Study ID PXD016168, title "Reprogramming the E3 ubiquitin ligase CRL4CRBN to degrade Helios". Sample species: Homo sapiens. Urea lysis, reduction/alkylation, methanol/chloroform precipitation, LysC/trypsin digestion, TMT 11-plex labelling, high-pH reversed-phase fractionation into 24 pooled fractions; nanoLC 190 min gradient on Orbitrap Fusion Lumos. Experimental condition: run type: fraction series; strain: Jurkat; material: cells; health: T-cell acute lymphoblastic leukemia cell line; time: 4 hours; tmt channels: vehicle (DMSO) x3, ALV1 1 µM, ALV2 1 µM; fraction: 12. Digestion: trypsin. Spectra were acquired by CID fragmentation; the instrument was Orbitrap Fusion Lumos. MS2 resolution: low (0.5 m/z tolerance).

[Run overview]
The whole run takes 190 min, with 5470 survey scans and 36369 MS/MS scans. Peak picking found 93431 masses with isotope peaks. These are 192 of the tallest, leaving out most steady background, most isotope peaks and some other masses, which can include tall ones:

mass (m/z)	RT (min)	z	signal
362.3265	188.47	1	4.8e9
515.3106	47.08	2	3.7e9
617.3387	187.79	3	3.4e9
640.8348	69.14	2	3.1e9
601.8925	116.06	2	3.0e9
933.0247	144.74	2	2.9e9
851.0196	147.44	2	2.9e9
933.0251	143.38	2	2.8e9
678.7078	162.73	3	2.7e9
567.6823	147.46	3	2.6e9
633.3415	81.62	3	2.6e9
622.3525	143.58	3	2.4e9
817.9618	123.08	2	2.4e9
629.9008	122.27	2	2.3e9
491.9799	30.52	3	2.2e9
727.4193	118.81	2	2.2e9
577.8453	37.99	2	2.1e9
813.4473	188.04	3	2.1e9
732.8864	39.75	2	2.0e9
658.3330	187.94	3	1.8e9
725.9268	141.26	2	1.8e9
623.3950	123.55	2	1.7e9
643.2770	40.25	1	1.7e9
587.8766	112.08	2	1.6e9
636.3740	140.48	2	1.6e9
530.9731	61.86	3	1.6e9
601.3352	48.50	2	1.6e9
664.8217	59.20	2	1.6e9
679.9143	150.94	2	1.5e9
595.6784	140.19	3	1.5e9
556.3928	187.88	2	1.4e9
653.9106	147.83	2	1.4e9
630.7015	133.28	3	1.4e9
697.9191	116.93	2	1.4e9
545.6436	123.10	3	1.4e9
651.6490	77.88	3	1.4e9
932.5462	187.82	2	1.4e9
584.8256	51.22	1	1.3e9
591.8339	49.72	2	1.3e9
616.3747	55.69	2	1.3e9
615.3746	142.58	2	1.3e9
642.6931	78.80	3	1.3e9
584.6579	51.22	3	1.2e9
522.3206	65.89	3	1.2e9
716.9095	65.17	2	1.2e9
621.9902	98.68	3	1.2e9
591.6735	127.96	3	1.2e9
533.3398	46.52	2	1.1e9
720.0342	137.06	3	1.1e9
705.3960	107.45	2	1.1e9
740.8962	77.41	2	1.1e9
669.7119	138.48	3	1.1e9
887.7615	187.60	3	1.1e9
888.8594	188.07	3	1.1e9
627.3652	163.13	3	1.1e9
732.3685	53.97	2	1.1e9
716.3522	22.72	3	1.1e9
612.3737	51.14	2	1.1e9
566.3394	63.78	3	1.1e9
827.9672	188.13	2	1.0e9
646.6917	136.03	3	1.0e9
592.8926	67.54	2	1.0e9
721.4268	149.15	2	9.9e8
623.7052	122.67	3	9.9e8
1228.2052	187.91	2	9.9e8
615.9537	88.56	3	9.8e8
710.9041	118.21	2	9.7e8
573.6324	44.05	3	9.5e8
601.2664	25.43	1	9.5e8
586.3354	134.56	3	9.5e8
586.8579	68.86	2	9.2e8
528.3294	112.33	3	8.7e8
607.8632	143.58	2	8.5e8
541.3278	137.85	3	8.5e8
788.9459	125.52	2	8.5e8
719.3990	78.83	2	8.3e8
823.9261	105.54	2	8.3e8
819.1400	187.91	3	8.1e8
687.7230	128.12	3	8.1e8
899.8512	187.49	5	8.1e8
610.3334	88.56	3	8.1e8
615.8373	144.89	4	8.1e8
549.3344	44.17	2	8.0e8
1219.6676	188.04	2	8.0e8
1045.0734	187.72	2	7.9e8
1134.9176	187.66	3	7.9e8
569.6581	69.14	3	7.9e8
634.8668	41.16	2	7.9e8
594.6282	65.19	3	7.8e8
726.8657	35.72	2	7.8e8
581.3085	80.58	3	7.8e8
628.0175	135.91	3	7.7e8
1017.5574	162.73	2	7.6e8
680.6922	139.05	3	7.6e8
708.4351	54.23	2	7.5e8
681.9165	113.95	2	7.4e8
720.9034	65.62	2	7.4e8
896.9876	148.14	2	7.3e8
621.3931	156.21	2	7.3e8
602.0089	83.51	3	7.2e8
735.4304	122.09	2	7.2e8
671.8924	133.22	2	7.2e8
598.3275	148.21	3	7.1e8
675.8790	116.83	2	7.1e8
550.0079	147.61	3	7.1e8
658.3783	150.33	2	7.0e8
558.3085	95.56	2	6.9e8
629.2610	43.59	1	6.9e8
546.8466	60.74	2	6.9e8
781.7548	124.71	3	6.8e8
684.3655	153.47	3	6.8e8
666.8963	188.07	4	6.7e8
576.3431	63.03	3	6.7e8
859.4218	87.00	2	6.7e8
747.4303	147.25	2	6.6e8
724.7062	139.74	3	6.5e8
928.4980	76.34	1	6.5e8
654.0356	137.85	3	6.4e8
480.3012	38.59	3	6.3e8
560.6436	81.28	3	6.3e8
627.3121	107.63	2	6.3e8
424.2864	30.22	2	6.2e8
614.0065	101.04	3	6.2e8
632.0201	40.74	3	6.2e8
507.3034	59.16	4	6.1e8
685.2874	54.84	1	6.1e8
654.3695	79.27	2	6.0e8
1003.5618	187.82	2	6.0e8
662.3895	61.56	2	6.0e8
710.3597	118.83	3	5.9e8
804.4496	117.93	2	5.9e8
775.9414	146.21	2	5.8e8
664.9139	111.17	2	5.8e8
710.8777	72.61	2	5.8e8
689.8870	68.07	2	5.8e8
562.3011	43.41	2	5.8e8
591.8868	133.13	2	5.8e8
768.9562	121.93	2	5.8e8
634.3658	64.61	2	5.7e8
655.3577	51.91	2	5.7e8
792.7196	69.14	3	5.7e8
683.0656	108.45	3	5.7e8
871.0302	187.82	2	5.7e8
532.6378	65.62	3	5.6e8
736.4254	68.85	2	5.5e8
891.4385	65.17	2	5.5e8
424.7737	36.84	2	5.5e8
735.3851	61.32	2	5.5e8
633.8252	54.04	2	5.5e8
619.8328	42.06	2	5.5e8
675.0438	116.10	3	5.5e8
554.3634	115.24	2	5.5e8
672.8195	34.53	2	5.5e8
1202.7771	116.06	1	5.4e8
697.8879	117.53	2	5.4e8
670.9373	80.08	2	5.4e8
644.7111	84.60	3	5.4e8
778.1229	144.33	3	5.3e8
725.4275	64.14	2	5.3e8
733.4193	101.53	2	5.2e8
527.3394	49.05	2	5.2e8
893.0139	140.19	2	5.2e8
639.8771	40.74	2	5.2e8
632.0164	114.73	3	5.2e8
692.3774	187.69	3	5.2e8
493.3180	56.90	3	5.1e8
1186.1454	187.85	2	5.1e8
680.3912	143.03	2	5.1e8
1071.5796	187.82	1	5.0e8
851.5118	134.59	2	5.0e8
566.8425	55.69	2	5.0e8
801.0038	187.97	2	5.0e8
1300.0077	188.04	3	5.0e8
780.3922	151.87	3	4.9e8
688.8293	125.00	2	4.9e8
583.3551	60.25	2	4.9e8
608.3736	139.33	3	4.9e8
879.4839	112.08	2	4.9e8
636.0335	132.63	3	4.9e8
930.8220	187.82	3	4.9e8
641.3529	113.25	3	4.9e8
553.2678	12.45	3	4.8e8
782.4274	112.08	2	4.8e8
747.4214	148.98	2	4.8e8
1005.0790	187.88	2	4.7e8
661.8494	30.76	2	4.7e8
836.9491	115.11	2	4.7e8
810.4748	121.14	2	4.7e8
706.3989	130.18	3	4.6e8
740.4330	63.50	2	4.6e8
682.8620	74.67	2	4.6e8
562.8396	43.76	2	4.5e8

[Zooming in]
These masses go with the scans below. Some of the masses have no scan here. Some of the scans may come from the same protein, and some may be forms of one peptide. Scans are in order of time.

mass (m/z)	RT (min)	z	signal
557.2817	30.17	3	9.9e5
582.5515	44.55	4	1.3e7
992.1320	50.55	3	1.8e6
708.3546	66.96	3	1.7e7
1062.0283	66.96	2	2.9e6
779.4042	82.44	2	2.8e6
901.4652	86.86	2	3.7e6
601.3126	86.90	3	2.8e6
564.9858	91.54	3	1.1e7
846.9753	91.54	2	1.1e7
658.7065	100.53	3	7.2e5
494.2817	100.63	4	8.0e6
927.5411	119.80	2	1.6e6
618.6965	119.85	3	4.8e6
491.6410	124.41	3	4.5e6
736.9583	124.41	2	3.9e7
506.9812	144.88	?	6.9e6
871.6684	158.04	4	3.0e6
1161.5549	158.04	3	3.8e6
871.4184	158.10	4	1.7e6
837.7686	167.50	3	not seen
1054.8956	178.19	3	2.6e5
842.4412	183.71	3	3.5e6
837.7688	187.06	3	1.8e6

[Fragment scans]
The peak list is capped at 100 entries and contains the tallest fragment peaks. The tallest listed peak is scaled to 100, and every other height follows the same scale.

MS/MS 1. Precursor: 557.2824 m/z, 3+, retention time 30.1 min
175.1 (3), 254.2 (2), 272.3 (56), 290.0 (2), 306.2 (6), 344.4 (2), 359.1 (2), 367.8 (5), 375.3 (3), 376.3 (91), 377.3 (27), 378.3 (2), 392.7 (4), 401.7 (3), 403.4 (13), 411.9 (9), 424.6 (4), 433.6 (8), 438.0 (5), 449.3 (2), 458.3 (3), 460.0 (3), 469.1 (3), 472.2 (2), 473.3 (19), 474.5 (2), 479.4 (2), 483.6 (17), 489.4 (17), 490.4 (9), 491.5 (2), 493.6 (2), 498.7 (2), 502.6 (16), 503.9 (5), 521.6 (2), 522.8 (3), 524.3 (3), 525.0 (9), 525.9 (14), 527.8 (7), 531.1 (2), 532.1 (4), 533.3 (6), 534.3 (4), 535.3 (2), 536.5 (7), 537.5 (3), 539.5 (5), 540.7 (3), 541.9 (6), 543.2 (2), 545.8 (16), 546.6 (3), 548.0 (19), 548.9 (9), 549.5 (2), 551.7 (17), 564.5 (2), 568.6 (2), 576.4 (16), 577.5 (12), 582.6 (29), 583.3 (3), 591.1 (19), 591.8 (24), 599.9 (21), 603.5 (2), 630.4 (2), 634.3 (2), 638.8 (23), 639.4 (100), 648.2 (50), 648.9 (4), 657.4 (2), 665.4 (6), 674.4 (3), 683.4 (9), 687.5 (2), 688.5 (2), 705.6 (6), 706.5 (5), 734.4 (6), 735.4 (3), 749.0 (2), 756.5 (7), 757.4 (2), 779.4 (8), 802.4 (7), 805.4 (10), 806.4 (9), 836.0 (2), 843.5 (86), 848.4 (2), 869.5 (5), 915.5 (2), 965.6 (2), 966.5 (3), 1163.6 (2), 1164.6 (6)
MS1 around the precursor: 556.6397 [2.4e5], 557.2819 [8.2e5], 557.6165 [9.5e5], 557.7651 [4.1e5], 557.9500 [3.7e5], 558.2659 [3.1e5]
What each peak is: y1 at 376.3, y2 at 489.4, y3 at 576.4, y4 at 705.6, b4 at 734.4, b5 at 805.4, b5 2+ at 403.4, b6 2+ at 483.6, b7 2+ at 548.0, b8 2+ at 591.1, b9 2+ at 648.2, b9-H2O 2+ at 638.8, a2 at 449.3, precursor-H2O 3+ at 551.7, y1 13C at 377.3, b4 13C at 735.4
Top candidate: (+229.16)-SC(+57.02)EQAC(+57.02)ESLK(+229.16) (high, 99%)
Source protein: Probable helicase with zinc finger domain (HELZ, P42694)

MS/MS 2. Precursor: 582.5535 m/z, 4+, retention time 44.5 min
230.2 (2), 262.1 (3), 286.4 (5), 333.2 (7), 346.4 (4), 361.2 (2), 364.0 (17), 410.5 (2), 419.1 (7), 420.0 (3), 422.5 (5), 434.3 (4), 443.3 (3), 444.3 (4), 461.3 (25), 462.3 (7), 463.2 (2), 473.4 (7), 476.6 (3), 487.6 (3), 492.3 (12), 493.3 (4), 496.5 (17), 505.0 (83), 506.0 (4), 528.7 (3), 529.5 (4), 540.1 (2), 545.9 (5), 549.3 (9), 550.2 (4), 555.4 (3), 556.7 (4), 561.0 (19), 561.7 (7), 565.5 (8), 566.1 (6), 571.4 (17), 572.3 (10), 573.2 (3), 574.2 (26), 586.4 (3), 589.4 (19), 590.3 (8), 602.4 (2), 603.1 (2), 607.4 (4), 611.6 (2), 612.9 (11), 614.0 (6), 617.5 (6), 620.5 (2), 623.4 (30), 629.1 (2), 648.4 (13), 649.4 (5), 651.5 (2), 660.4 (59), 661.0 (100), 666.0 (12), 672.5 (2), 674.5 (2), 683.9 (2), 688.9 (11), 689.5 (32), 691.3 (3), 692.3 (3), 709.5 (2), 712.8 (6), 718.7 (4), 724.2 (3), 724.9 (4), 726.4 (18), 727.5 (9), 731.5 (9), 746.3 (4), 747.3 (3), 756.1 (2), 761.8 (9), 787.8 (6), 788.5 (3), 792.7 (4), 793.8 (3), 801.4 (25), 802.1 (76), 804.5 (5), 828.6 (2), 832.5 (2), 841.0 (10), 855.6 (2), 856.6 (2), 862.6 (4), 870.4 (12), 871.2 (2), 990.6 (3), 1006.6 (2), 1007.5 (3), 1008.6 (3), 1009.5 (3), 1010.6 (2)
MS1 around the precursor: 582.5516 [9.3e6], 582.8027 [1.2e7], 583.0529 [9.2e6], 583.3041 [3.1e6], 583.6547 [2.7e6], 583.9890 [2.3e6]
What each peak is: y2 at 262.1, y3 at 333.2, y4 at 461.3, y5 at 589.4, y6 at 726.4, y6 2+ at 364.0, y9 2+ at 505.0, y14 3+ at 561.0, y16 3+ at 612.9, b2 at 492.3, b3 at 549.3, b4 at 648.4, b9 2+ at 660.4, b10 2+ at 688.9, b12 2+ at 801.4, b13 2+ at 870.4, b14 3+ at 623.4, b15 3+ at 666.0, y4-H2O at 443.3, y4-NH3 at 444.3, y5-H2O at 571.4, y4 13C at 462.3, b2 13C at 493.3, b3 13C at 550.2, y5 13C at 590.3, b4 13C at 649.4
Top candidate: (+229.16)-FDGVPQR(+28.03)FDGPQHQQASR (fairly high, 85%)
Source protein: Pre-mRNA cleavage complex 2 protein Pcf11 (PCF11, O94913)

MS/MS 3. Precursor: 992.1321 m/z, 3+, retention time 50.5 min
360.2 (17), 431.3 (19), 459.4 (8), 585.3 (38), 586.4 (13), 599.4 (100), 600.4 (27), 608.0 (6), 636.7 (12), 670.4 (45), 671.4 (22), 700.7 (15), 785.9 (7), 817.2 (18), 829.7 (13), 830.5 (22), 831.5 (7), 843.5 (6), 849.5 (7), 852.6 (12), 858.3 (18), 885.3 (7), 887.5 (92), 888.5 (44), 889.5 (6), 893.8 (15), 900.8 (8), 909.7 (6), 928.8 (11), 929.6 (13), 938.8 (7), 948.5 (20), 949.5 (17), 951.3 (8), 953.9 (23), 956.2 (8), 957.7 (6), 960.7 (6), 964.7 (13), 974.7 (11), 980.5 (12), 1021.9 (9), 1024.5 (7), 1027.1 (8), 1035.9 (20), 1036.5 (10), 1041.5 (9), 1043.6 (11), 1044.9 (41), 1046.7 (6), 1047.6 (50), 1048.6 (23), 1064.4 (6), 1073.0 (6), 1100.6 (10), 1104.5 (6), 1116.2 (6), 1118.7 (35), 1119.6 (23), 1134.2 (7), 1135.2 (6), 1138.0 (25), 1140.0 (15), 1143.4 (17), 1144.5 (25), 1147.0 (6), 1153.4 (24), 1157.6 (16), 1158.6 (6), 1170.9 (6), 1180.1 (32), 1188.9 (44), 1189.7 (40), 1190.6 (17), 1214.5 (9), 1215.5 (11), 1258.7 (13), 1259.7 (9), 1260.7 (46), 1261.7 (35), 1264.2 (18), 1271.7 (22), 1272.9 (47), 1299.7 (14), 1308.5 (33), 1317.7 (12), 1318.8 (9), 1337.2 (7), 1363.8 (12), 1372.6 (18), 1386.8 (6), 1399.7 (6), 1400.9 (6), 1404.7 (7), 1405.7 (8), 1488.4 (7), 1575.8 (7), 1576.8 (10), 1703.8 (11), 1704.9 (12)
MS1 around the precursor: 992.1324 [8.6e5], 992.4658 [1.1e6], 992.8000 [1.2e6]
What each peak is: y4 at 360.2, y5 at 431.3, y7 at 599.4, y8 at 670.4, y9 at 830.5, y10 at 887.5, y12 at 1043.6, y13 at 1100.6, y14 at 1157.6, y15 at 1214.5, y15 2+ at 608.0, y16 at 1271.7, y16 2+ at 636.7, y18 at 1399.7, y18 2+ at 700.7, y20 2+ at 785.9, y21 2+ at 829.7, y22 2+ at 858.3, y23 2+ at 893.8, y25 2+ at 964.7, y31 2+ at 1258.7, b3 at 459.4, b8 at 948.5, b9 at 1047.6, b10 at 1118.7, b12 at 1260.7, b13 at 1317.7, b14 at 1404.7, b16 at 1575.8, b17 2+ at 817.2, b18 at 1703.8, b18 2+ at 852.6, b20 2+ at 909.7, b24 2+ at 1044.9, b25 2+ at 1073.0, b27 2+ at 1188.9, b29 2+ at 1272.9, b30 2+ at 1308.5, b33 2+ at 1400.9, b5-H3PO4 at 585.3, b13-H2O at 1299.7, b14-H2O at 1386.8, b15-H3PO4 at 1363.8, b18-H2O 2+ at 843.5, b22-H2O 2+ at 957.7, b27-H3PO4 2+ at 1140.0, b5-H3PO4 13C at 586.4, y7 13C at 600.4, y8 13C at 671.4, y9 13C at 831.5, y10 13C at 888.5, b9 13C at 1048.6, b10 13C at 1119.6, y14 13C at 1158.6, b12 13C at 1261.7, b13 13C at 1318.8, b14 13C at 1405.7, b18 13C at 1704.9
Top candidate: (+229.16)-SAAGS(+79.97)PPAVAAAGSGNGAGGGGGVGC(+57.02)APAAGAGR (fairly high, 90%)
Source protein: Glucocorticoid-induced transcript 1 protein (GLCCI1, Q86VQ1)

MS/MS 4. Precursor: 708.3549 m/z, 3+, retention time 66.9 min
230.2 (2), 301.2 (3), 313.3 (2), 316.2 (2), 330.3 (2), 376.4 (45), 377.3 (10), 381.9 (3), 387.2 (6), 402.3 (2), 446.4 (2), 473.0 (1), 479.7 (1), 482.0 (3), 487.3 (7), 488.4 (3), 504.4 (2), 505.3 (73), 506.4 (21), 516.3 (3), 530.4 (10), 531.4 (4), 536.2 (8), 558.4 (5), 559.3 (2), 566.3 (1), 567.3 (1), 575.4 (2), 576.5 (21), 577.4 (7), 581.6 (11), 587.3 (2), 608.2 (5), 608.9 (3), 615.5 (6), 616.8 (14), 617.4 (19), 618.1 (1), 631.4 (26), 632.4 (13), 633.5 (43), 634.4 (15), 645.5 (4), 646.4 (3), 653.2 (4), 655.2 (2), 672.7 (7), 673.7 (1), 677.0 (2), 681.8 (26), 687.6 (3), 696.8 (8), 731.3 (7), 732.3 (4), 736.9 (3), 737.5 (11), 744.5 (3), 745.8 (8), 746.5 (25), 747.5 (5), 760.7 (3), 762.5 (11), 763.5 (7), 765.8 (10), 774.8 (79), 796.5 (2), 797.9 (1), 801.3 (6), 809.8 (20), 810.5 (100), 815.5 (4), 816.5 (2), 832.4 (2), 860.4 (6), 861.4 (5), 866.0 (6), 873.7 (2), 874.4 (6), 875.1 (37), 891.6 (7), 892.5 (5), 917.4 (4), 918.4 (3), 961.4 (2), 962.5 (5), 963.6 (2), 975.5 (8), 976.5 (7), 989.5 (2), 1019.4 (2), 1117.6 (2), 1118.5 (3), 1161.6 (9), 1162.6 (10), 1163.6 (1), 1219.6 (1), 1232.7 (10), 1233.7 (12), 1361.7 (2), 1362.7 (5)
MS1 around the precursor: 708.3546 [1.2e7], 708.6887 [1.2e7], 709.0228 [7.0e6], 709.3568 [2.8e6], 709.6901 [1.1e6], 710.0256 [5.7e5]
What each peak is: y1 at 376.4, y2 at 505.3, y3 at 576.5, y4 at 633.5, y5 at 762.5, y6 at 891.6, y7 at 962.5, y7 2+ at 482.0, b1 at 301.2, b2 at 402.3, b3 at 530.4, b4 at 631.4, b6 at 815.5, b7 at 975.5, b8 at 1161.6, b8 2+ at 581.6, b9 at 1232.7, b9 2+ at 616.8, b10 at 1361.7, b10 2+ at 681.8, b11 2+ at 745.8, b12 2+ at 774.8, b13 2+ at 809.8, y2-H2O at 487.3, y3-H2O at 558.4, y4-H2O at 615.5, y5-H2O at 744.5, b11-H2O 2+ at 736.9, y1 13C at 377.3, y2 13C at 506.4, b3 13C at 531.4, y3-H2O 13C at 559.3, y3 13C at 577.4, b4 13C at 632.4, y4 13C at 634.4, y5 13C at 763.5, b6 13C at 816.5, y7 13C at 963.6
Top candidate: (+229.16)-ATQTPSC(+57.02)WAEEGAEK(+229.16) (high, 99%)
Source protein: Glucocorticoid-induced transcript 1 protein (GLCCI1, Q86VQ1)

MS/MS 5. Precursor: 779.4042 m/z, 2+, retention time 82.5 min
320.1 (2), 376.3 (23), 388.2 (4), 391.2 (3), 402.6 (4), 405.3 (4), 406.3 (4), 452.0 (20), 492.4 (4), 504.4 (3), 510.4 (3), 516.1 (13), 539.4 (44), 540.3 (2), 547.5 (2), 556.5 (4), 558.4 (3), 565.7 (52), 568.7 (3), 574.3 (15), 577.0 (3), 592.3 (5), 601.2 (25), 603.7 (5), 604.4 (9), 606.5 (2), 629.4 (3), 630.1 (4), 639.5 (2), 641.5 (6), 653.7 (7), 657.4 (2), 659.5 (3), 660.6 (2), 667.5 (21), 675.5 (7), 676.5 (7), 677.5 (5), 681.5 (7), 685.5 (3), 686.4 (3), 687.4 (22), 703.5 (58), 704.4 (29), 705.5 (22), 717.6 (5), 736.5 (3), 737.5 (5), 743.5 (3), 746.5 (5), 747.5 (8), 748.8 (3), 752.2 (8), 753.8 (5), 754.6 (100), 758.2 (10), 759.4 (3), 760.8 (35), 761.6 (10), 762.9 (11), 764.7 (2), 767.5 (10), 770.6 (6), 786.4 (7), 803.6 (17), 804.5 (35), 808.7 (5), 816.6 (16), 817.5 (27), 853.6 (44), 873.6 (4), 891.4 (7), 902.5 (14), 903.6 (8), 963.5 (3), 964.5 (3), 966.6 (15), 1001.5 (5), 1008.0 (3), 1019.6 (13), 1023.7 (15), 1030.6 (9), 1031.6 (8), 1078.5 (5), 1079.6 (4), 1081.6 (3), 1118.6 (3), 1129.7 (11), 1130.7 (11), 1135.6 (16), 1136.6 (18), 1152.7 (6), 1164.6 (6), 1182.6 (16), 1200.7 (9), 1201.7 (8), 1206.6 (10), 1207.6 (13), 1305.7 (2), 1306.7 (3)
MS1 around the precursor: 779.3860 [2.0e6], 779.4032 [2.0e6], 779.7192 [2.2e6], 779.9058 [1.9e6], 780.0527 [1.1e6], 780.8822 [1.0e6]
What each peak is: y1 at 376.3, y2 at 539.4, y3 at 667.5, y4 at 754.6, y5 at 853.6, y6 at 966.6, y7 at 1023.7, y8 at 1152.7, y8 2+ at 577.0, y9 2+ at 641.5, b5 at 592.3, b6 at 705.5, b7 at 804.5, b8 at 891.4, b9 at 1019.6, b10 at 1182.6, y4-H2O at 736.5, y4-NH3 at 737.5, y8-NH3 at 1135.6, b3-H2O at 388.2, b5-H2O at 574.3, b6-H2O at 687.4, b7-H2O at 786.4, b8-H2O at 873.6, b9-H2O at 1001.5, b10-H2O at 1164.6, y2 13C at 540.3
Top candidate: EFEEGLVSQYK(+229.16) (high, 99%)
Source protein: Nucleolar complex protein 3 homolog (NOC3L, Q8WTT2)

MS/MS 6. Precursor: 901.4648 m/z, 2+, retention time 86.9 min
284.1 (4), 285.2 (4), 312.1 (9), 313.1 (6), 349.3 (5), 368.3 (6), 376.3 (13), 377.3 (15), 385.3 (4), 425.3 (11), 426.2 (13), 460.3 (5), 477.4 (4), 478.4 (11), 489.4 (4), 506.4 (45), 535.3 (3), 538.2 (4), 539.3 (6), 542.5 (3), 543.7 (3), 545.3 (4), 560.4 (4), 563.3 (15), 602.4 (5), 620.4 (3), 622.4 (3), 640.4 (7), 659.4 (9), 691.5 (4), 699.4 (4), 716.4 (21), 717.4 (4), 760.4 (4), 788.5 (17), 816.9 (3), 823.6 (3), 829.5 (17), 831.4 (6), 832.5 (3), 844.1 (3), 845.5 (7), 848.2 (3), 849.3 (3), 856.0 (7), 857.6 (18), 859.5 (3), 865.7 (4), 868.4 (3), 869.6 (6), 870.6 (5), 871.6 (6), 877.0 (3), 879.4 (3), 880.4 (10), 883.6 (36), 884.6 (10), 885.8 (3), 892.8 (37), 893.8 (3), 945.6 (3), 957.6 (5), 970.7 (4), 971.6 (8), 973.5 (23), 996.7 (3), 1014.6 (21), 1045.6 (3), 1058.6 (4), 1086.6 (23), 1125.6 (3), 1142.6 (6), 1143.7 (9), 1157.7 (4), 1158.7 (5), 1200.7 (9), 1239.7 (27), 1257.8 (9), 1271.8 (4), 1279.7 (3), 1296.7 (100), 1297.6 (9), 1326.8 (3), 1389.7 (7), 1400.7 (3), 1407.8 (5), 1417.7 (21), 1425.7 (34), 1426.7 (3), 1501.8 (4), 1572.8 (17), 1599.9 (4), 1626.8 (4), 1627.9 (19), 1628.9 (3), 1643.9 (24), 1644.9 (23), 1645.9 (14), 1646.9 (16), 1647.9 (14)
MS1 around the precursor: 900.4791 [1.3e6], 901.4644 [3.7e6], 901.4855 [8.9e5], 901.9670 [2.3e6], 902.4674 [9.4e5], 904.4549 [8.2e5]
What each peak is: y3 at 385.3, y5 at 602.4, y6 at 659.4, y7 at 716.4, y8 at 829.5, y9 at 957.6, y10 at 1014.6, y11 at 1142.6, y12 at 1239.7, y12 2+ at 620.4, y13 at 1296.7, y14 at 1425.7, b1 at 377.3, b2 at 506.4, b3 at 563.3, b5 at 788.5, b6 at 845.5, b7 at 973.5, b8 at 1086.6, b9 at 1143.7, b10 at 1200.7, b11 at 1257.8, b12 at 1417.7, b14 at 1627.9, y3-NH3 at 368.3, y7-NH3 at 699.4, y13-NH3 at 1279.7, y14-H2O at 1407.8, b12-NH3 at 1400.7, a1 at 349.3, a2 at 478.4, a3 at 535.3, a5 at 760.4, a7 at 945.6, a8 at 1058.6, a12 at 1389.7, a14 at 1599.9, precursor-H2O 2+ at 892.8, y7 13C at 717.4, y13 13C at 1297.6, y14 13C at 1426.7, b14 13C at 1628.9
Top candidate: (+229.16)-FEGPQGQLGGGC(+57.02)PLR (high, 99%)
Source protein: Pre-mRNA cleavage complex 2 protein Pcf11 (PCF11, O94913)

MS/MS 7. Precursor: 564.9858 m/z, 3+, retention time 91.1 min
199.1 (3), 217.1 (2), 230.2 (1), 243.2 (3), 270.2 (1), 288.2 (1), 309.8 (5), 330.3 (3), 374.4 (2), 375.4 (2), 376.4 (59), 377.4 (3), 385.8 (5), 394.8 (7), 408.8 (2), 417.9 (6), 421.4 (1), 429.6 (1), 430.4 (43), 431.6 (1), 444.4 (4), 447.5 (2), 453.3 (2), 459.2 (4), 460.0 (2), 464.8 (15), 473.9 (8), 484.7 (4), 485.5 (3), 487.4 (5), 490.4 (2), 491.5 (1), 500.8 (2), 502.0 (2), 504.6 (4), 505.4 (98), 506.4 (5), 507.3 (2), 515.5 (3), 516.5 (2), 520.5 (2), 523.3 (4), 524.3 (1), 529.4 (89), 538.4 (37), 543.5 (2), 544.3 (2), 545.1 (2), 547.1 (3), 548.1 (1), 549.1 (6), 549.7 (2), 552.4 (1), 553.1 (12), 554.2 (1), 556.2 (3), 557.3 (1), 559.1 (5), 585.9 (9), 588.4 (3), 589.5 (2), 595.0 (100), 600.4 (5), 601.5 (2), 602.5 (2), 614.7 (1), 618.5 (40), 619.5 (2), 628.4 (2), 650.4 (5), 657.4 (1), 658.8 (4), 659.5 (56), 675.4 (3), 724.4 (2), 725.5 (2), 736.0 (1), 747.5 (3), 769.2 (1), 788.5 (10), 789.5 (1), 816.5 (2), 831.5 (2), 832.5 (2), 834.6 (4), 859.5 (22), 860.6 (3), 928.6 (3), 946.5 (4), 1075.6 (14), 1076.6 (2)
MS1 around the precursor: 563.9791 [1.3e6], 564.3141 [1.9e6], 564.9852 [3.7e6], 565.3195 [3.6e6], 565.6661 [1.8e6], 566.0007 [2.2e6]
What each peak is: y1 at 376.4, y2 at 505.4, y3 at 618.5, y3 2+ at 309.8, y4 at 747.5, y4 2+ at 374.4, y5 at 834.6, y5 2+ at 417.9, y6 2+ at 453.3, y8 2+ at 553.1, b3 at 588.4, b4 at 675.4, b5 at 788.5, b5 2+ at 394.8, b6 at 859.5, b6 2+ at 430.4, b7 at 946.5, b7 2+ at 473.9, b8 at 1075.6, b8 2+ at 538.4, b9 2+ at 595.0, b10 2+ at 659.5, y2-H2O at 487.4, y3-H2O at 600.4, b7-H2O 2+ at 464.8, b8-H2O 2+ at 529.4, b9-H2O 2+ at 585.9, b10-H2O 2+ at 650.4, y1 13C at 377.4, y2 13C at 506.4, y3-H2O 13C at 601.5, y3 13C at 619.5, b5 13C at 789.5, b6 13C at 860.6, b8 13C at 1076.6
Top candidate: (+229.16)-TEQSLASELEK(+229.16) (high, 99%)
Source protein: Leucine zipper protein 1 (LUZP1, Q86V48)

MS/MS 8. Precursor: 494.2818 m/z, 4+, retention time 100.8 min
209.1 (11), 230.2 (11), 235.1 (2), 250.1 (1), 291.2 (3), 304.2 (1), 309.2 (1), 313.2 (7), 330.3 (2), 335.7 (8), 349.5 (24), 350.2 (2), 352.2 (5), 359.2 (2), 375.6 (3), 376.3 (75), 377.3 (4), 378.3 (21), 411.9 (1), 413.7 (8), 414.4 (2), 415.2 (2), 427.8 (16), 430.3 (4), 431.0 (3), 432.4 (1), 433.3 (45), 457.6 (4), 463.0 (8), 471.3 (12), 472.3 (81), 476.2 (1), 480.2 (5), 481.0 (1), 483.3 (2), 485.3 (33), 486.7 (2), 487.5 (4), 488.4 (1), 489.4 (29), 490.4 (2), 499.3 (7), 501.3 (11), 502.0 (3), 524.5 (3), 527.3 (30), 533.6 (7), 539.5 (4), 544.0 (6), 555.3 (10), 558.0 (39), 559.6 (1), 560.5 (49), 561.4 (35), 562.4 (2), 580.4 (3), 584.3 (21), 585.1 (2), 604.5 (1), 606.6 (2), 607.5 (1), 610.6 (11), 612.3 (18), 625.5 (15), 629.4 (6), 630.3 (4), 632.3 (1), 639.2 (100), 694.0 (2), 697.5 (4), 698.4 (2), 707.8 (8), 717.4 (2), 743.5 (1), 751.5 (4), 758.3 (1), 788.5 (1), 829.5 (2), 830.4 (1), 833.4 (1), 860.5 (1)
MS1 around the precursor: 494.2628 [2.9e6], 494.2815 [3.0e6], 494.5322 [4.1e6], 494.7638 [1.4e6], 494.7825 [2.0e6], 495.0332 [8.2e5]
What each peak is: y1 at 376.3, y2 at 489.4, y3 at 560.5, y4 at 697.5, y5 2+ at 431.0, y6 2+ at 487.5, y8 2+ at 610.6, b2 at 430.3, b5 2+ at 378.3, b6 2+ at 427.8, b7 2+ at 501.3, b8 2+ at 558.0, y2-H2O at 471.3, y4 2+ or b4 2+ at 349.5, y9 2+ or b9 2+ at 639.2, y1 13C at 377.3, y2 13C at 490.4
Top candidate: (+229.16)-EAMHGVFLYHAIK(+229.16) (high, 99%)
Source protein: Methionine synthase (MTR, Q99707)

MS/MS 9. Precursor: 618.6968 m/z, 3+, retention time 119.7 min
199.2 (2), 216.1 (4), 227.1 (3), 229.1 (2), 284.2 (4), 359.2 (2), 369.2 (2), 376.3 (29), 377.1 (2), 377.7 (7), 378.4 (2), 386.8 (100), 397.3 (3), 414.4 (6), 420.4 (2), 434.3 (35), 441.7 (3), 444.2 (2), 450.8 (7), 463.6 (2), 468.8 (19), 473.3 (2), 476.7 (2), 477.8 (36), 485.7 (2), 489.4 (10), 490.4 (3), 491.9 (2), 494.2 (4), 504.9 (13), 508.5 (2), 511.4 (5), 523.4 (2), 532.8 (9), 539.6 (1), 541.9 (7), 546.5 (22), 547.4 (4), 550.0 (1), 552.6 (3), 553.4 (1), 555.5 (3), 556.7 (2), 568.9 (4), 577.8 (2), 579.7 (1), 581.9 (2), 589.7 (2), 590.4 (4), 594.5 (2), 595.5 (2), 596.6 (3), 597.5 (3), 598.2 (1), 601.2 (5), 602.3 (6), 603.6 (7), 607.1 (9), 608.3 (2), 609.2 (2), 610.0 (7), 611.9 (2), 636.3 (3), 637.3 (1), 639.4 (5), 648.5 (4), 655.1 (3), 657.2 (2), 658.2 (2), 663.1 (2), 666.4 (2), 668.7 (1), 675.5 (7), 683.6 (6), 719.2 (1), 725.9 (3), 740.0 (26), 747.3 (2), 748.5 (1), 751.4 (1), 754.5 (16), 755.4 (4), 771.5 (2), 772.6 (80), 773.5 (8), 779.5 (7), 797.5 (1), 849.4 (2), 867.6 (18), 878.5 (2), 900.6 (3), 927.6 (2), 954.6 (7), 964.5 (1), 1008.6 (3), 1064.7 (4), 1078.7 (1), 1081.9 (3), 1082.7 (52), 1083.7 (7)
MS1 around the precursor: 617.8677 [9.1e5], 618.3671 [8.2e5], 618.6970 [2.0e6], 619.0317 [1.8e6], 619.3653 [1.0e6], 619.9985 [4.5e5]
What each peak is: y1 at 376.3, y2 at 489.4, y3 at 546.5, y4 at 675.5, y5 at 772.6, y5 2+ at 386.8, y6 at 900.6, y6 2+ at 450.8, b3 at 511.4, b5 at 754.5, b6 at 867.6, b6 2+ at 434.3, b7 at 954.6, b7 2+ at 477.8, b8 at 1082.7, b9 2+ at 590.4, b11 2+ at 683.6, b12 2+ at 740.0, b7-H2O 2+ at 468.8, b8-H2O at 1064.7, b8-H2O 2+ at 532.8, y1 13C at 377.1, y2 13C at 490.4, y3 13C at 547.4, b5 13C at 755.4, y5 13C at 773.5
Top candidate: (+229.16)-PALQDLSQPEGLK(+229.16) (high, 99%)
Source protein: Methionine synthase (MTR, Q99707)

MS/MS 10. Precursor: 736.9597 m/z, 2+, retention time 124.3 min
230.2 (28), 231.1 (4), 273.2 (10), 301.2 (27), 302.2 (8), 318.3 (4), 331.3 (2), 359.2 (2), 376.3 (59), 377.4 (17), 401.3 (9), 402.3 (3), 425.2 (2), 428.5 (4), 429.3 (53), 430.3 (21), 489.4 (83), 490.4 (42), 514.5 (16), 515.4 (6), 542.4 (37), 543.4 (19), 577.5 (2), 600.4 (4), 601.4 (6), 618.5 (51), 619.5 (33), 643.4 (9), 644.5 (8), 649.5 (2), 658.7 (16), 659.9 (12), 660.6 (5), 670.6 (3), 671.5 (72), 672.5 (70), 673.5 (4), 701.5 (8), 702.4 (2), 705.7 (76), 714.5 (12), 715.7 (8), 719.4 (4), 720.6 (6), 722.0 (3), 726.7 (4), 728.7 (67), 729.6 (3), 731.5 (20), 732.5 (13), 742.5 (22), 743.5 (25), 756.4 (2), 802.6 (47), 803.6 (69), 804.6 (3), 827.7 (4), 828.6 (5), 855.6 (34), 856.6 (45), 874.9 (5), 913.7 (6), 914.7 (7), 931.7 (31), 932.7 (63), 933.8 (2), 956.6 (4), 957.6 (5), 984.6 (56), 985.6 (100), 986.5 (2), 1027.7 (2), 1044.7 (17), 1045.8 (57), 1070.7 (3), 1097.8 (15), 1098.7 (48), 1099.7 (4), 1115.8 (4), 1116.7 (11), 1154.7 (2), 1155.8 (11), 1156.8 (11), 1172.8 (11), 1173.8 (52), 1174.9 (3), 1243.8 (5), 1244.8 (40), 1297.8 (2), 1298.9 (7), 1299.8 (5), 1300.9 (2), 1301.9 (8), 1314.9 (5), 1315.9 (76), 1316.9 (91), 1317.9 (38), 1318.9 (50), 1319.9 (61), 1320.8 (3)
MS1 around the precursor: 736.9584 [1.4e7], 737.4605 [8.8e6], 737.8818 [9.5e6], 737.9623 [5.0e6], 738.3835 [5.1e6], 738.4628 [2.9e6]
What each peak is: y1 at 376.3, y2 at 489.4, y3 at 618.5, y4 at 731.5, y5 at 802.6, y6 at 931.7, y7 at 1044.7, y8 at 1172.8, b1 at 301.2, b2 at 429.3, b3 at 542.4, b4 at 671.5, b5 at 742.5, b6 at 855.6, b7 at 984.6, b8 at 1097.8, y3-H2O at 600.4, y3-NH3 at 601.4, y6-H2O at 913.7, y7-NH3 at 1027.7, y8-H2O at 1154.7, y8-NH3 at 1155.8, a1 at 273.2, a2 at 401.3, a3 at 514.5, a4 at 643.4, a7 at 956.6, y4-NH3 or a5 at 714.5, y1 13C at 377.4, b2 13C at 430.3
Top candidate: (+229.16)-AQLEALELK(+229.16) (high, 99%)
Source protein: Probable helicase with zinc finger domain (HELZ, P42694)

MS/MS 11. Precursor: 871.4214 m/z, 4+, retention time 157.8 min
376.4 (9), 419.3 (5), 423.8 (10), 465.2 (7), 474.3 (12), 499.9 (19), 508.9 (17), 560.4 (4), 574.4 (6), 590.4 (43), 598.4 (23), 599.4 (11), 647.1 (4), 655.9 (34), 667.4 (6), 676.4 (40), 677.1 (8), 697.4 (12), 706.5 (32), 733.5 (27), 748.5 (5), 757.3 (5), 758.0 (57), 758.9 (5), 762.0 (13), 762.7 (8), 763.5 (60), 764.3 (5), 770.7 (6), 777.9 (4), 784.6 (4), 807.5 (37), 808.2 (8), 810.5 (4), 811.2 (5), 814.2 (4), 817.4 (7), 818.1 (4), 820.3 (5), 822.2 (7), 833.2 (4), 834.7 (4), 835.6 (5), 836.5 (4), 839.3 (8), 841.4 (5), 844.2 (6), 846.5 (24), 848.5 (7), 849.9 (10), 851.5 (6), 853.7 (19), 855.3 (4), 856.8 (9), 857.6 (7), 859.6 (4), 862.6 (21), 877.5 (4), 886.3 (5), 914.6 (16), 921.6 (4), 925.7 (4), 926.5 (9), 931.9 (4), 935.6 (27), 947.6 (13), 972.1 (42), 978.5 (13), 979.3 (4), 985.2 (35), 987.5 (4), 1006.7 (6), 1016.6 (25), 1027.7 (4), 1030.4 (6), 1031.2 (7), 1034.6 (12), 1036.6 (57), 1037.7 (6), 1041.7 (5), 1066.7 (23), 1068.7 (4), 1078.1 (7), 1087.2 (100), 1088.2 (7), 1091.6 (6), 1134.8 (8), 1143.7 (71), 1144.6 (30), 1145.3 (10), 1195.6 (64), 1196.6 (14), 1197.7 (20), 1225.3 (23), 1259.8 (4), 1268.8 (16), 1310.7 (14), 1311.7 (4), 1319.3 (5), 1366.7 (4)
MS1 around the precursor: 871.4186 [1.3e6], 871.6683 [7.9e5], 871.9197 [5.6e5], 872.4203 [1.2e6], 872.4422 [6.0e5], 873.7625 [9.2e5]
What each peak is: y5 at 667.4, y7 at 926.5, y8 at 1041.7, y10 at 1195.6, y10 2+ at 598.4, y11 2+ at 676.4, y12 2+ at 758.0, y13 2+ at 807.5, y15 2+ at 914.6, y16 2+ at 972.1, y17 2+ at 1036.6, y18 2+ at 1087.2, y19 2+ at 1143.7, y20 2+ at 1225.3, y21 2+ at 1268.8, y22 2+ at 1319.3, b5 at 733.5, b6 at 846.5, b7 at 947.6, b8 at 1034.6, b9 at 1197.7, b10 at 1310.7, b11 2+ at 706.5, b15 2+ at 935.6, b16 2+ at 985.2, b17 2+ at 1066.7, y6-H2O at 748.5, y19-H2O 2+ at 1134.8, b8-H2O at 1016.6, y10 13C at 1196.6, b10 13C at 1311.7
Top candidate: (+229.16)-TDTGEITSYITEDDVVYRPGDC(+57.02)VYIESR (high, 99%)
Source protein: Arginine-glutamic acid dipeptide repeats protein (RERE, Q9P2R6)

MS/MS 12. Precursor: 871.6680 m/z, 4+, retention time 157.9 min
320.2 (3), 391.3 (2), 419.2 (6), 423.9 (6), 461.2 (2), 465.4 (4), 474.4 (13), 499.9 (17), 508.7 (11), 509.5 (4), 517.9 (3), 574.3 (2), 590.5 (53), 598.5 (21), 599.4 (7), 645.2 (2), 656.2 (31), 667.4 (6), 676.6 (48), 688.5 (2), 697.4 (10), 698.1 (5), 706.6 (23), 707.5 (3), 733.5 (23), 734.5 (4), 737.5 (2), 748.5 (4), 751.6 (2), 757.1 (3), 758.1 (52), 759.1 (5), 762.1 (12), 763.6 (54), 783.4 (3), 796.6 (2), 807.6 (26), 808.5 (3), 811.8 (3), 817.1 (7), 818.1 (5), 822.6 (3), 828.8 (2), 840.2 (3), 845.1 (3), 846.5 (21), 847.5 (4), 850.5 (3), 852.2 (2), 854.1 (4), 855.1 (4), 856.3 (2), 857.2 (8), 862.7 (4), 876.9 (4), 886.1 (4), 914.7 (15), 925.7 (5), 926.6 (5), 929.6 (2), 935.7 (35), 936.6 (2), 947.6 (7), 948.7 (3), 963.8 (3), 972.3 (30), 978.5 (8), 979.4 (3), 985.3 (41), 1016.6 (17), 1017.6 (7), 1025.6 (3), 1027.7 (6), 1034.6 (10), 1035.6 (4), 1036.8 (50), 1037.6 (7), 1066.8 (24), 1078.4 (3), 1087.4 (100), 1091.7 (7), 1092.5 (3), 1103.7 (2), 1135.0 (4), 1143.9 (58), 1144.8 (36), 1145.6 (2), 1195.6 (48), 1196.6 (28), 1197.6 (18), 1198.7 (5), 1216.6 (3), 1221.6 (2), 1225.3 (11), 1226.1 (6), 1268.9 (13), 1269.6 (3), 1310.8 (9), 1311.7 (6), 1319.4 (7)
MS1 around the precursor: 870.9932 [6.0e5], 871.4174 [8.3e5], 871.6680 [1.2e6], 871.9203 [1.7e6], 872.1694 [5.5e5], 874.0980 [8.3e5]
What each peak is: y3 at 391.3, y5 at 667.4, y10 at 1195.6, y10 2+ at 598.5, y11 2+ at 676.6, y12 2+ at 758.1, y13 2+ at 807.6, y14 2+ at 857.2, y15 2+ at 914.7, y16 2+ at 972.3, y17 2+ at 1036.8, y18 2+ at 1087.4, y19 2+ at 1143.9, y20 2+ at 1225.3, y21 2+ at 1268.9, b5 at 733.5, b6 at 846.5, b7 at 947.6, b7 2+ at 474.4, b8 at 1034.6, b11 2+ at 706.6, b15 2+ at 935.7, b16 2+ at 985.3, b17 2+ at 1066.8, b8-H2O at 1016.6, b5 13C at 734.5, b6 13C at 847.5, b7 13C at 948.7, b8-H2O 13C at 1017.6, b8 13C at 1035.6, y10 13C at 1196.6
Top candidate: (+229.16)-TDTGEITSYITEDDVVYRPGDC(+57.02)VYIESR as its M+1 isotope (high, 99%)
Source protein: Arginine-glutamic acid dipeptide repeats protein (RERE, Q9P2R6)

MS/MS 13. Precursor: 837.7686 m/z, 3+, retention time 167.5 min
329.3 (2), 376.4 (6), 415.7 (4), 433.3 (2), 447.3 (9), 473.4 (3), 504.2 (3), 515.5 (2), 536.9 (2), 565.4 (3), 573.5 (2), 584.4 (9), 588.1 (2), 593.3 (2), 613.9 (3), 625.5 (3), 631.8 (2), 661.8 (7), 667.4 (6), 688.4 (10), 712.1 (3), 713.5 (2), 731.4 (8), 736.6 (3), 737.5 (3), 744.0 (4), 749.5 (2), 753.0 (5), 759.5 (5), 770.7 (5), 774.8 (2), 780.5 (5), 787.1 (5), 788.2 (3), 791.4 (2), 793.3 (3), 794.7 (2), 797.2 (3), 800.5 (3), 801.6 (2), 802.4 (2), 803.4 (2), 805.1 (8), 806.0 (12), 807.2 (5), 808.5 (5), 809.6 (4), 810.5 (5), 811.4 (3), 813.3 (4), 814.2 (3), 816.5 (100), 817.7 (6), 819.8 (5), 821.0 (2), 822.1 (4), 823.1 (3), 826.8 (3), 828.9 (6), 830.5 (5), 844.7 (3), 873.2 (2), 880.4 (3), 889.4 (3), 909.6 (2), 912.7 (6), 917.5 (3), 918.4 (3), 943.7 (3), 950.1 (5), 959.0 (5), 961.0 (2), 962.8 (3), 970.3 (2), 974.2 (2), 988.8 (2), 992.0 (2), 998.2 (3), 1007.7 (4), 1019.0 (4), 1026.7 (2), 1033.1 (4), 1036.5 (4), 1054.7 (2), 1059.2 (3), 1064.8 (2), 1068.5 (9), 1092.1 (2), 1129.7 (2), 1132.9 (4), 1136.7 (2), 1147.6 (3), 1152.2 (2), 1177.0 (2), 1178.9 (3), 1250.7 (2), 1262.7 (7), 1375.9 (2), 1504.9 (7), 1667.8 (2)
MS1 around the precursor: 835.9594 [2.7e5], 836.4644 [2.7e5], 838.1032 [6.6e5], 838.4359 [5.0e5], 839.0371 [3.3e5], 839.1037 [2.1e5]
What each peak is: y1 at 376.4, y2 at 447.3, y3 at 584.4, y4 at 731.4, y6 at 1007.7, y7 at 1136.7, y14 2+ at 912.7, y16 2+ at 1026.7, y17 2+ at 1092.1, b1 at 329.3, b3 at 573.5, b5 at 759.5, b6 at 830.5, b7 at 917.5, b9 at 1147.6, b10 at 1262.7, b10 2+ at 631.8, b11 at 1375.9, b12 at 1504.9, b13 at 1667.8, b16 2+ at 1033.1, b17 2+ at 1068.5, b9-H2O at 1129.7, b4 or b11 2+ at 688.4
Top candidate: (+229.16)-VMIDAASTEDLEYLM(+15.99)HAK(+229.16) (high, 99%)
Source protein: Probable helicase with zinc finger domain (HELZ, P42694)

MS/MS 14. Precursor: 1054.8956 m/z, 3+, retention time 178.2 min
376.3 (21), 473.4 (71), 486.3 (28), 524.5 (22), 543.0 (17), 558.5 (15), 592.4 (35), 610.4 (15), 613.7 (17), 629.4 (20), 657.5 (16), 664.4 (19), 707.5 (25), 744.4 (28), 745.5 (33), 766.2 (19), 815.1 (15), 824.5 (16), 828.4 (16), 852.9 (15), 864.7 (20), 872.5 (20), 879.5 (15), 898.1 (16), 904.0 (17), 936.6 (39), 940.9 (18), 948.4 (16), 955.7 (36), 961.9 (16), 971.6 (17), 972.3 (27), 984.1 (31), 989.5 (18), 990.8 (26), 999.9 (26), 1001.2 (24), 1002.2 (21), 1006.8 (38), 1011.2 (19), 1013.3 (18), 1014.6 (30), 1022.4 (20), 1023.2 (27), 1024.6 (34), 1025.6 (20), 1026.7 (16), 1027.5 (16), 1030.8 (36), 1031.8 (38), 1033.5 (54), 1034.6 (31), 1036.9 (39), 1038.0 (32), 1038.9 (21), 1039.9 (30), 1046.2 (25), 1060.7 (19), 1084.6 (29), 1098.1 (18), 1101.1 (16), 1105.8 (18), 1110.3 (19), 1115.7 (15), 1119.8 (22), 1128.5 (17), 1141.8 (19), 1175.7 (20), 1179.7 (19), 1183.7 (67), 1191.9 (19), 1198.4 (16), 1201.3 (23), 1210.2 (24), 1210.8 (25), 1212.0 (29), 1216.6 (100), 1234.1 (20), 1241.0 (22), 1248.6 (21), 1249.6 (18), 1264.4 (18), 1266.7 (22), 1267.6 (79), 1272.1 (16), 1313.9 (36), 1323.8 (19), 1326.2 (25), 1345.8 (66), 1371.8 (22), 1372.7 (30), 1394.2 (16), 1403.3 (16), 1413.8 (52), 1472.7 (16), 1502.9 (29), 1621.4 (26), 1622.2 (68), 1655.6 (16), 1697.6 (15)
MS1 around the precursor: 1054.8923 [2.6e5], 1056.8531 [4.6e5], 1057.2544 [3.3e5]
What each peak is: y1 at 376.3, y2 at 473.4, y3 at 610.4, y6 at 879.5, y7 at 936.6, y9 at 1179.7, y10 at 1266.7, y11 at 1413.8, y11 2+ at 707.5, y16 2+ at 990.8, y20 2+ at 1210.2, y21 2+ at 1267.6, y24 2+ at 1403.3, b4 at 629.4, b5 at 744.4, b6 at 872.5, b7 at 971.6, b8 at 1084.6, b9 at 1183.7, b23 2+ at 1345.8, y3-H2O at 592.4, b3 or y13 3+ at 558.5, b24 2+ or y24-H2O 2+ at 1394.2
Top candidate: (+229.16)-QTVADQVLVGSYC(+57.02)VFSNQ(+0.98)GGLVHPK(+229.16) (low, 55%) or (+229.16)-QTVADQVLVGSYC(+57.02)VFSN(+0.98)QGGLVHPK(+229.16) (low, 40%)
Same sequence; the site is what is uncertain.
Source protein: Eukaryotic translation initiation factor 6 (EIF6, P56537)

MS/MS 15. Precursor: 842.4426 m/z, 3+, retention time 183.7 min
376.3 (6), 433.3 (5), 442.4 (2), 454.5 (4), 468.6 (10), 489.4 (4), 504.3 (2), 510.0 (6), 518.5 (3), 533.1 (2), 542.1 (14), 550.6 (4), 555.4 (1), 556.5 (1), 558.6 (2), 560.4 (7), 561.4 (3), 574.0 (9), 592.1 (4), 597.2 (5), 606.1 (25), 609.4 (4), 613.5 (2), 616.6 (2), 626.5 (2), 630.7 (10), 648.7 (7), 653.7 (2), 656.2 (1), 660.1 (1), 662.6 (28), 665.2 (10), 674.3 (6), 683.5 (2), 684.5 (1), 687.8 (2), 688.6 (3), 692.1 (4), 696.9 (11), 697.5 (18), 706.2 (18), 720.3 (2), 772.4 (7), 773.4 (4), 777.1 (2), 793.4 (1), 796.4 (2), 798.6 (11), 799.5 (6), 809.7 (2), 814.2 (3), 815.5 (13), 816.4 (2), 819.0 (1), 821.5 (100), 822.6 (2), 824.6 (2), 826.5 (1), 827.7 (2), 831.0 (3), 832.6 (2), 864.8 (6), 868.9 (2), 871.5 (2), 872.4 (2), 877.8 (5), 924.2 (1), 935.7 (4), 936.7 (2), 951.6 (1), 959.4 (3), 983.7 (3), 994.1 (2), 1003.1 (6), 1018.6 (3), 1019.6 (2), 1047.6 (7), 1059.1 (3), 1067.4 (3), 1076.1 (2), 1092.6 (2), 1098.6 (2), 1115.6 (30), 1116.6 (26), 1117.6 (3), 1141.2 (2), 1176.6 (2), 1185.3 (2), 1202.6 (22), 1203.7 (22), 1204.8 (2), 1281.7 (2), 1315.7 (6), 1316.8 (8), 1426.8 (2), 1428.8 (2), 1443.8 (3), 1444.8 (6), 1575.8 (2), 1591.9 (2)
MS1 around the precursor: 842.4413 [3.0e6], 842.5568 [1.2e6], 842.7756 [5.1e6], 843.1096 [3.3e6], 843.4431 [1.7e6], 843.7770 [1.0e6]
What each peak is: y5 at 609.4, y6 at 772.4, y8 at 1018.6, y9 at 1115.6, y10 at 1202.6, y11 at 1315.7, y12 at 1443.8, b5 at 683.5, b6 at 798.6, b7 at 935.7, b7 2+ at 468.6, b8 2+ at 542.1, b9 2+ at 606.1, b10 2+ at 662.6, b11 2+ at 706.2, b14 2+ at 877.8, y3-NH3 at 376.3, y4-H2O at 504.3, b11-H2O 2+ at 696.9, y6 13C at 773.4, b6 13C at 799.5, b7 13C at 936.7, y8 13C at 1019.6, y9 13C at 1116.6
Top candidate: (+229.16)-IVLAGDHM(+15.99)QLSPFVYSEFAR (high, 99%)
Source protein: Probable helicase with zinc finger domain (HELZ, P42694)

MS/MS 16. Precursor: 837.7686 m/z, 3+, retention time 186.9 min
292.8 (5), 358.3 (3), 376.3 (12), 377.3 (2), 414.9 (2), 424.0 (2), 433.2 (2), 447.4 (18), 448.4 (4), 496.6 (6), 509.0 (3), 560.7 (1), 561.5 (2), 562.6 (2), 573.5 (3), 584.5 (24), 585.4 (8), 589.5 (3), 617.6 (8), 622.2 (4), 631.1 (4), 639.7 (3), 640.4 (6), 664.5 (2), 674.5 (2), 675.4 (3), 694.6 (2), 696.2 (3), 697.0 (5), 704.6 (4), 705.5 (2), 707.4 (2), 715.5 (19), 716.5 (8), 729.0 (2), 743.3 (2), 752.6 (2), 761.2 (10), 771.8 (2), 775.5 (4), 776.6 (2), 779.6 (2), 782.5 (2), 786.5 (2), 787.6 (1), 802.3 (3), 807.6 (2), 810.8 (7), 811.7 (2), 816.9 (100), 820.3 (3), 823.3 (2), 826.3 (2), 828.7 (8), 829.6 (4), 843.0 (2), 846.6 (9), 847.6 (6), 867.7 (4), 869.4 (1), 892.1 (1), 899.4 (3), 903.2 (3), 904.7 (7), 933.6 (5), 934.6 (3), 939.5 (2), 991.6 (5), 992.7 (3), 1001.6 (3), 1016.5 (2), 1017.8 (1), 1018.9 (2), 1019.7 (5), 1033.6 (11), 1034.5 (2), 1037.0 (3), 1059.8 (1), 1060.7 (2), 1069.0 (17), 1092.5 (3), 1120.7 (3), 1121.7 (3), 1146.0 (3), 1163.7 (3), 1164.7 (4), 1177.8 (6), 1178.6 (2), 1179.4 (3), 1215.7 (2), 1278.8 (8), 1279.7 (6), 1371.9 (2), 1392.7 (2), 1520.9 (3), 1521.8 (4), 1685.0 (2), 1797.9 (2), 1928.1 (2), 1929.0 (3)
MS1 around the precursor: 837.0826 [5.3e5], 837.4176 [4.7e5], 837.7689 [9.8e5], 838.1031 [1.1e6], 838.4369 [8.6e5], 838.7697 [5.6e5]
The same precursor as scan 13, but 19 min later. A modification may sit on another residue here, which would move the fragments between the two sites. Shared peaks include that scan's b17 2+, y1, y2 and y3.
What each peak is: y1 at 376.3, y2 at 447.4, y3 at 584.5, y3 2+ at 292.8, y4 at 715.5, y5 at 828.7, y6 at 991.6, y6 2+ at 496.6, y7 at 1120.7, y8 2+ at 617.6, y14 2+ at 904.7, b3 at 589.5, b4 at 704.6, b5 at 775.5, b6 at 846.6, b7 at 933.6, b9 at 1163.7, b10 at 1278.8, b12 at 1520.9, b12 2+ at 761.2, b17 2+ at 1069.0, b9-H2O 2+ at 573.5, b10-H2O 2+ at 631.1, y1 13C at 377.3, y3 13C at 585.4, b4 13C at 705.5, y4 13C at 716.5, b5 13C at 776.6, y5 13C at 829.6, b6 13C at 847.6, b7 13C at 934.6, y6 13C at 992.7, b10 13C at 1279.7
Top candidate: (+229.16)-VM(+15.99)IDAASTEDLEYLMHAK(+229.16) (high, 99%)
Source protein: Probable helicase with zinc finger domain (HELZ, P42694)

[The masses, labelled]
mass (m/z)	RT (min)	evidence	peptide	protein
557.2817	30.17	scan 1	(+229.16)-SC(+57.02)EQAC(+57.02)ESLK(+229.16)	HELZ
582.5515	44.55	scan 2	(+229.16)-FDGVPQR(+28.03)FDGPQHQQASR	PCF11
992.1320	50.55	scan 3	(+229.16)-SAAGS(+79.97)PPAVAAAGSGNGAGGGGGVGC(+57.02)APAAGAGR	GLCCI1
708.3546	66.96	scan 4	(+229.16)-ATQTPSC(+57.02)WAEEGAEK(+229.16)	GLCCI1
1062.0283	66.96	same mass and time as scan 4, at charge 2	(+229.16)-ATQTPSC(+57.02)WAEEGAEK(+229.16)	GLCCI1
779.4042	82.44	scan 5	EFEEGLVSQYK(+229.16)	NOC3L
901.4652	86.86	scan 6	(+229.16)-FEGPQGQLGGGC(+57.02)PLR	PCF11
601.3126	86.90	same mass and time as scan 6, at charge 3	(+229.16)-FEGPQGQLGGGC(+57.02)PLR	PCF11
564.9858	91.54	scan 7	(+229.16)-TEQSLASELEK(+229.16)	LUZP1
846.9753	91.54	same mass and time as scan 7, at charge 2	(+229.16)-TEQSLASELEK(+229.16)	LUZP1
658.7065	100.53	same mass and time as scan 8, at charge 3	(+229.16)-EAMHGVFLYHAIK(+229.16)	MTR
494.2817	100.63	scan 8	(+229.16)-EAMHGVFLYHAIK(+229.16)	MTR
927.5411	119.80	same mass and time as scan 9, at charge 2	(+229.16)-PALQDLSQPEGLK(+229.16)	MTR
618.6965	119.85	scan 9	(+229.16)-PALQDLSQPEGLK(+229.16)	MTR
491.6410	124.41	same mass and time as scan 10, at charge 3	(+229.16)-AQLEALELK(+229.16)	HELZ
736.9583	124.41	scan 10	(+229.16)-AQLEALELK(+229.16)	HELZ
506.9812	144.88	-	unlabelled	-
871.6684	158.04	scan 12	(+229.16)-TDTGEITSYITEDDVVYRPGDC(+57.02)VYIESR as its M+1 isotope	RERE
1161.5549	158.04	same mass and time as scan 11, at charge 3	(+229.16)-TDTGEITSYITEDDVVYRPGDC(+57.02)VYIESR	RERE
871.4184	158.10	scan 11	(+229.16)-TDTGEITSYITEDDVVYRPGDC(+57.02)VYIESR	RERE
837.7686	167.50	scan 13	(+229.16)-VMIDAASTEDLEYLM(+15.99)HAK(+229.16)	HELZ
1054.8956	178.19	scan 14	(+229.16)-QTVADQVLVGSYC(+57.02)VFSNQ(+0.98)GGLVHPK(+229.16) (site uncertain)	EIF6
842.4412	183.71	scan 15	(+229.16)-IVLAGDHM(+15.99)QLSPFVYSEFAR	HELZ
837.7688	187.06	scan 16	(+229.16)-VM(+15.99)IDAASTEDLEYLMHAK(+229.16)	HELZ

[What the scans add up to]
- Scans 1, 10, 13, 15 and 16: 4 peptides of Probable helicase with zinc finger domain (HELZ, P42694). These scans cover residues 9-18, 379-396, 817-836 and 1087-1095 of its 1942 residues.
- Scans 2 and 6: 2 peptides of Pre-mRNA cleavage complex 2 protein Pcf11 (PCF11, O94913). These scans cover residues 806-820 and 1087-1104 of its 1555 residues.
- Scans 3 and 4: 2 peptides of Glucocorticoid-induced transcript 1 protein (GLCCI1, Q86VQ1). These scans cover residues 26-59 and 201-215 of its 547 residues.
- Scans 8 and 9: 2 peptides of Methionine synthase (MTR, Q99707). These scans cover residues 3-15 and 592-604 of its 1265 residues.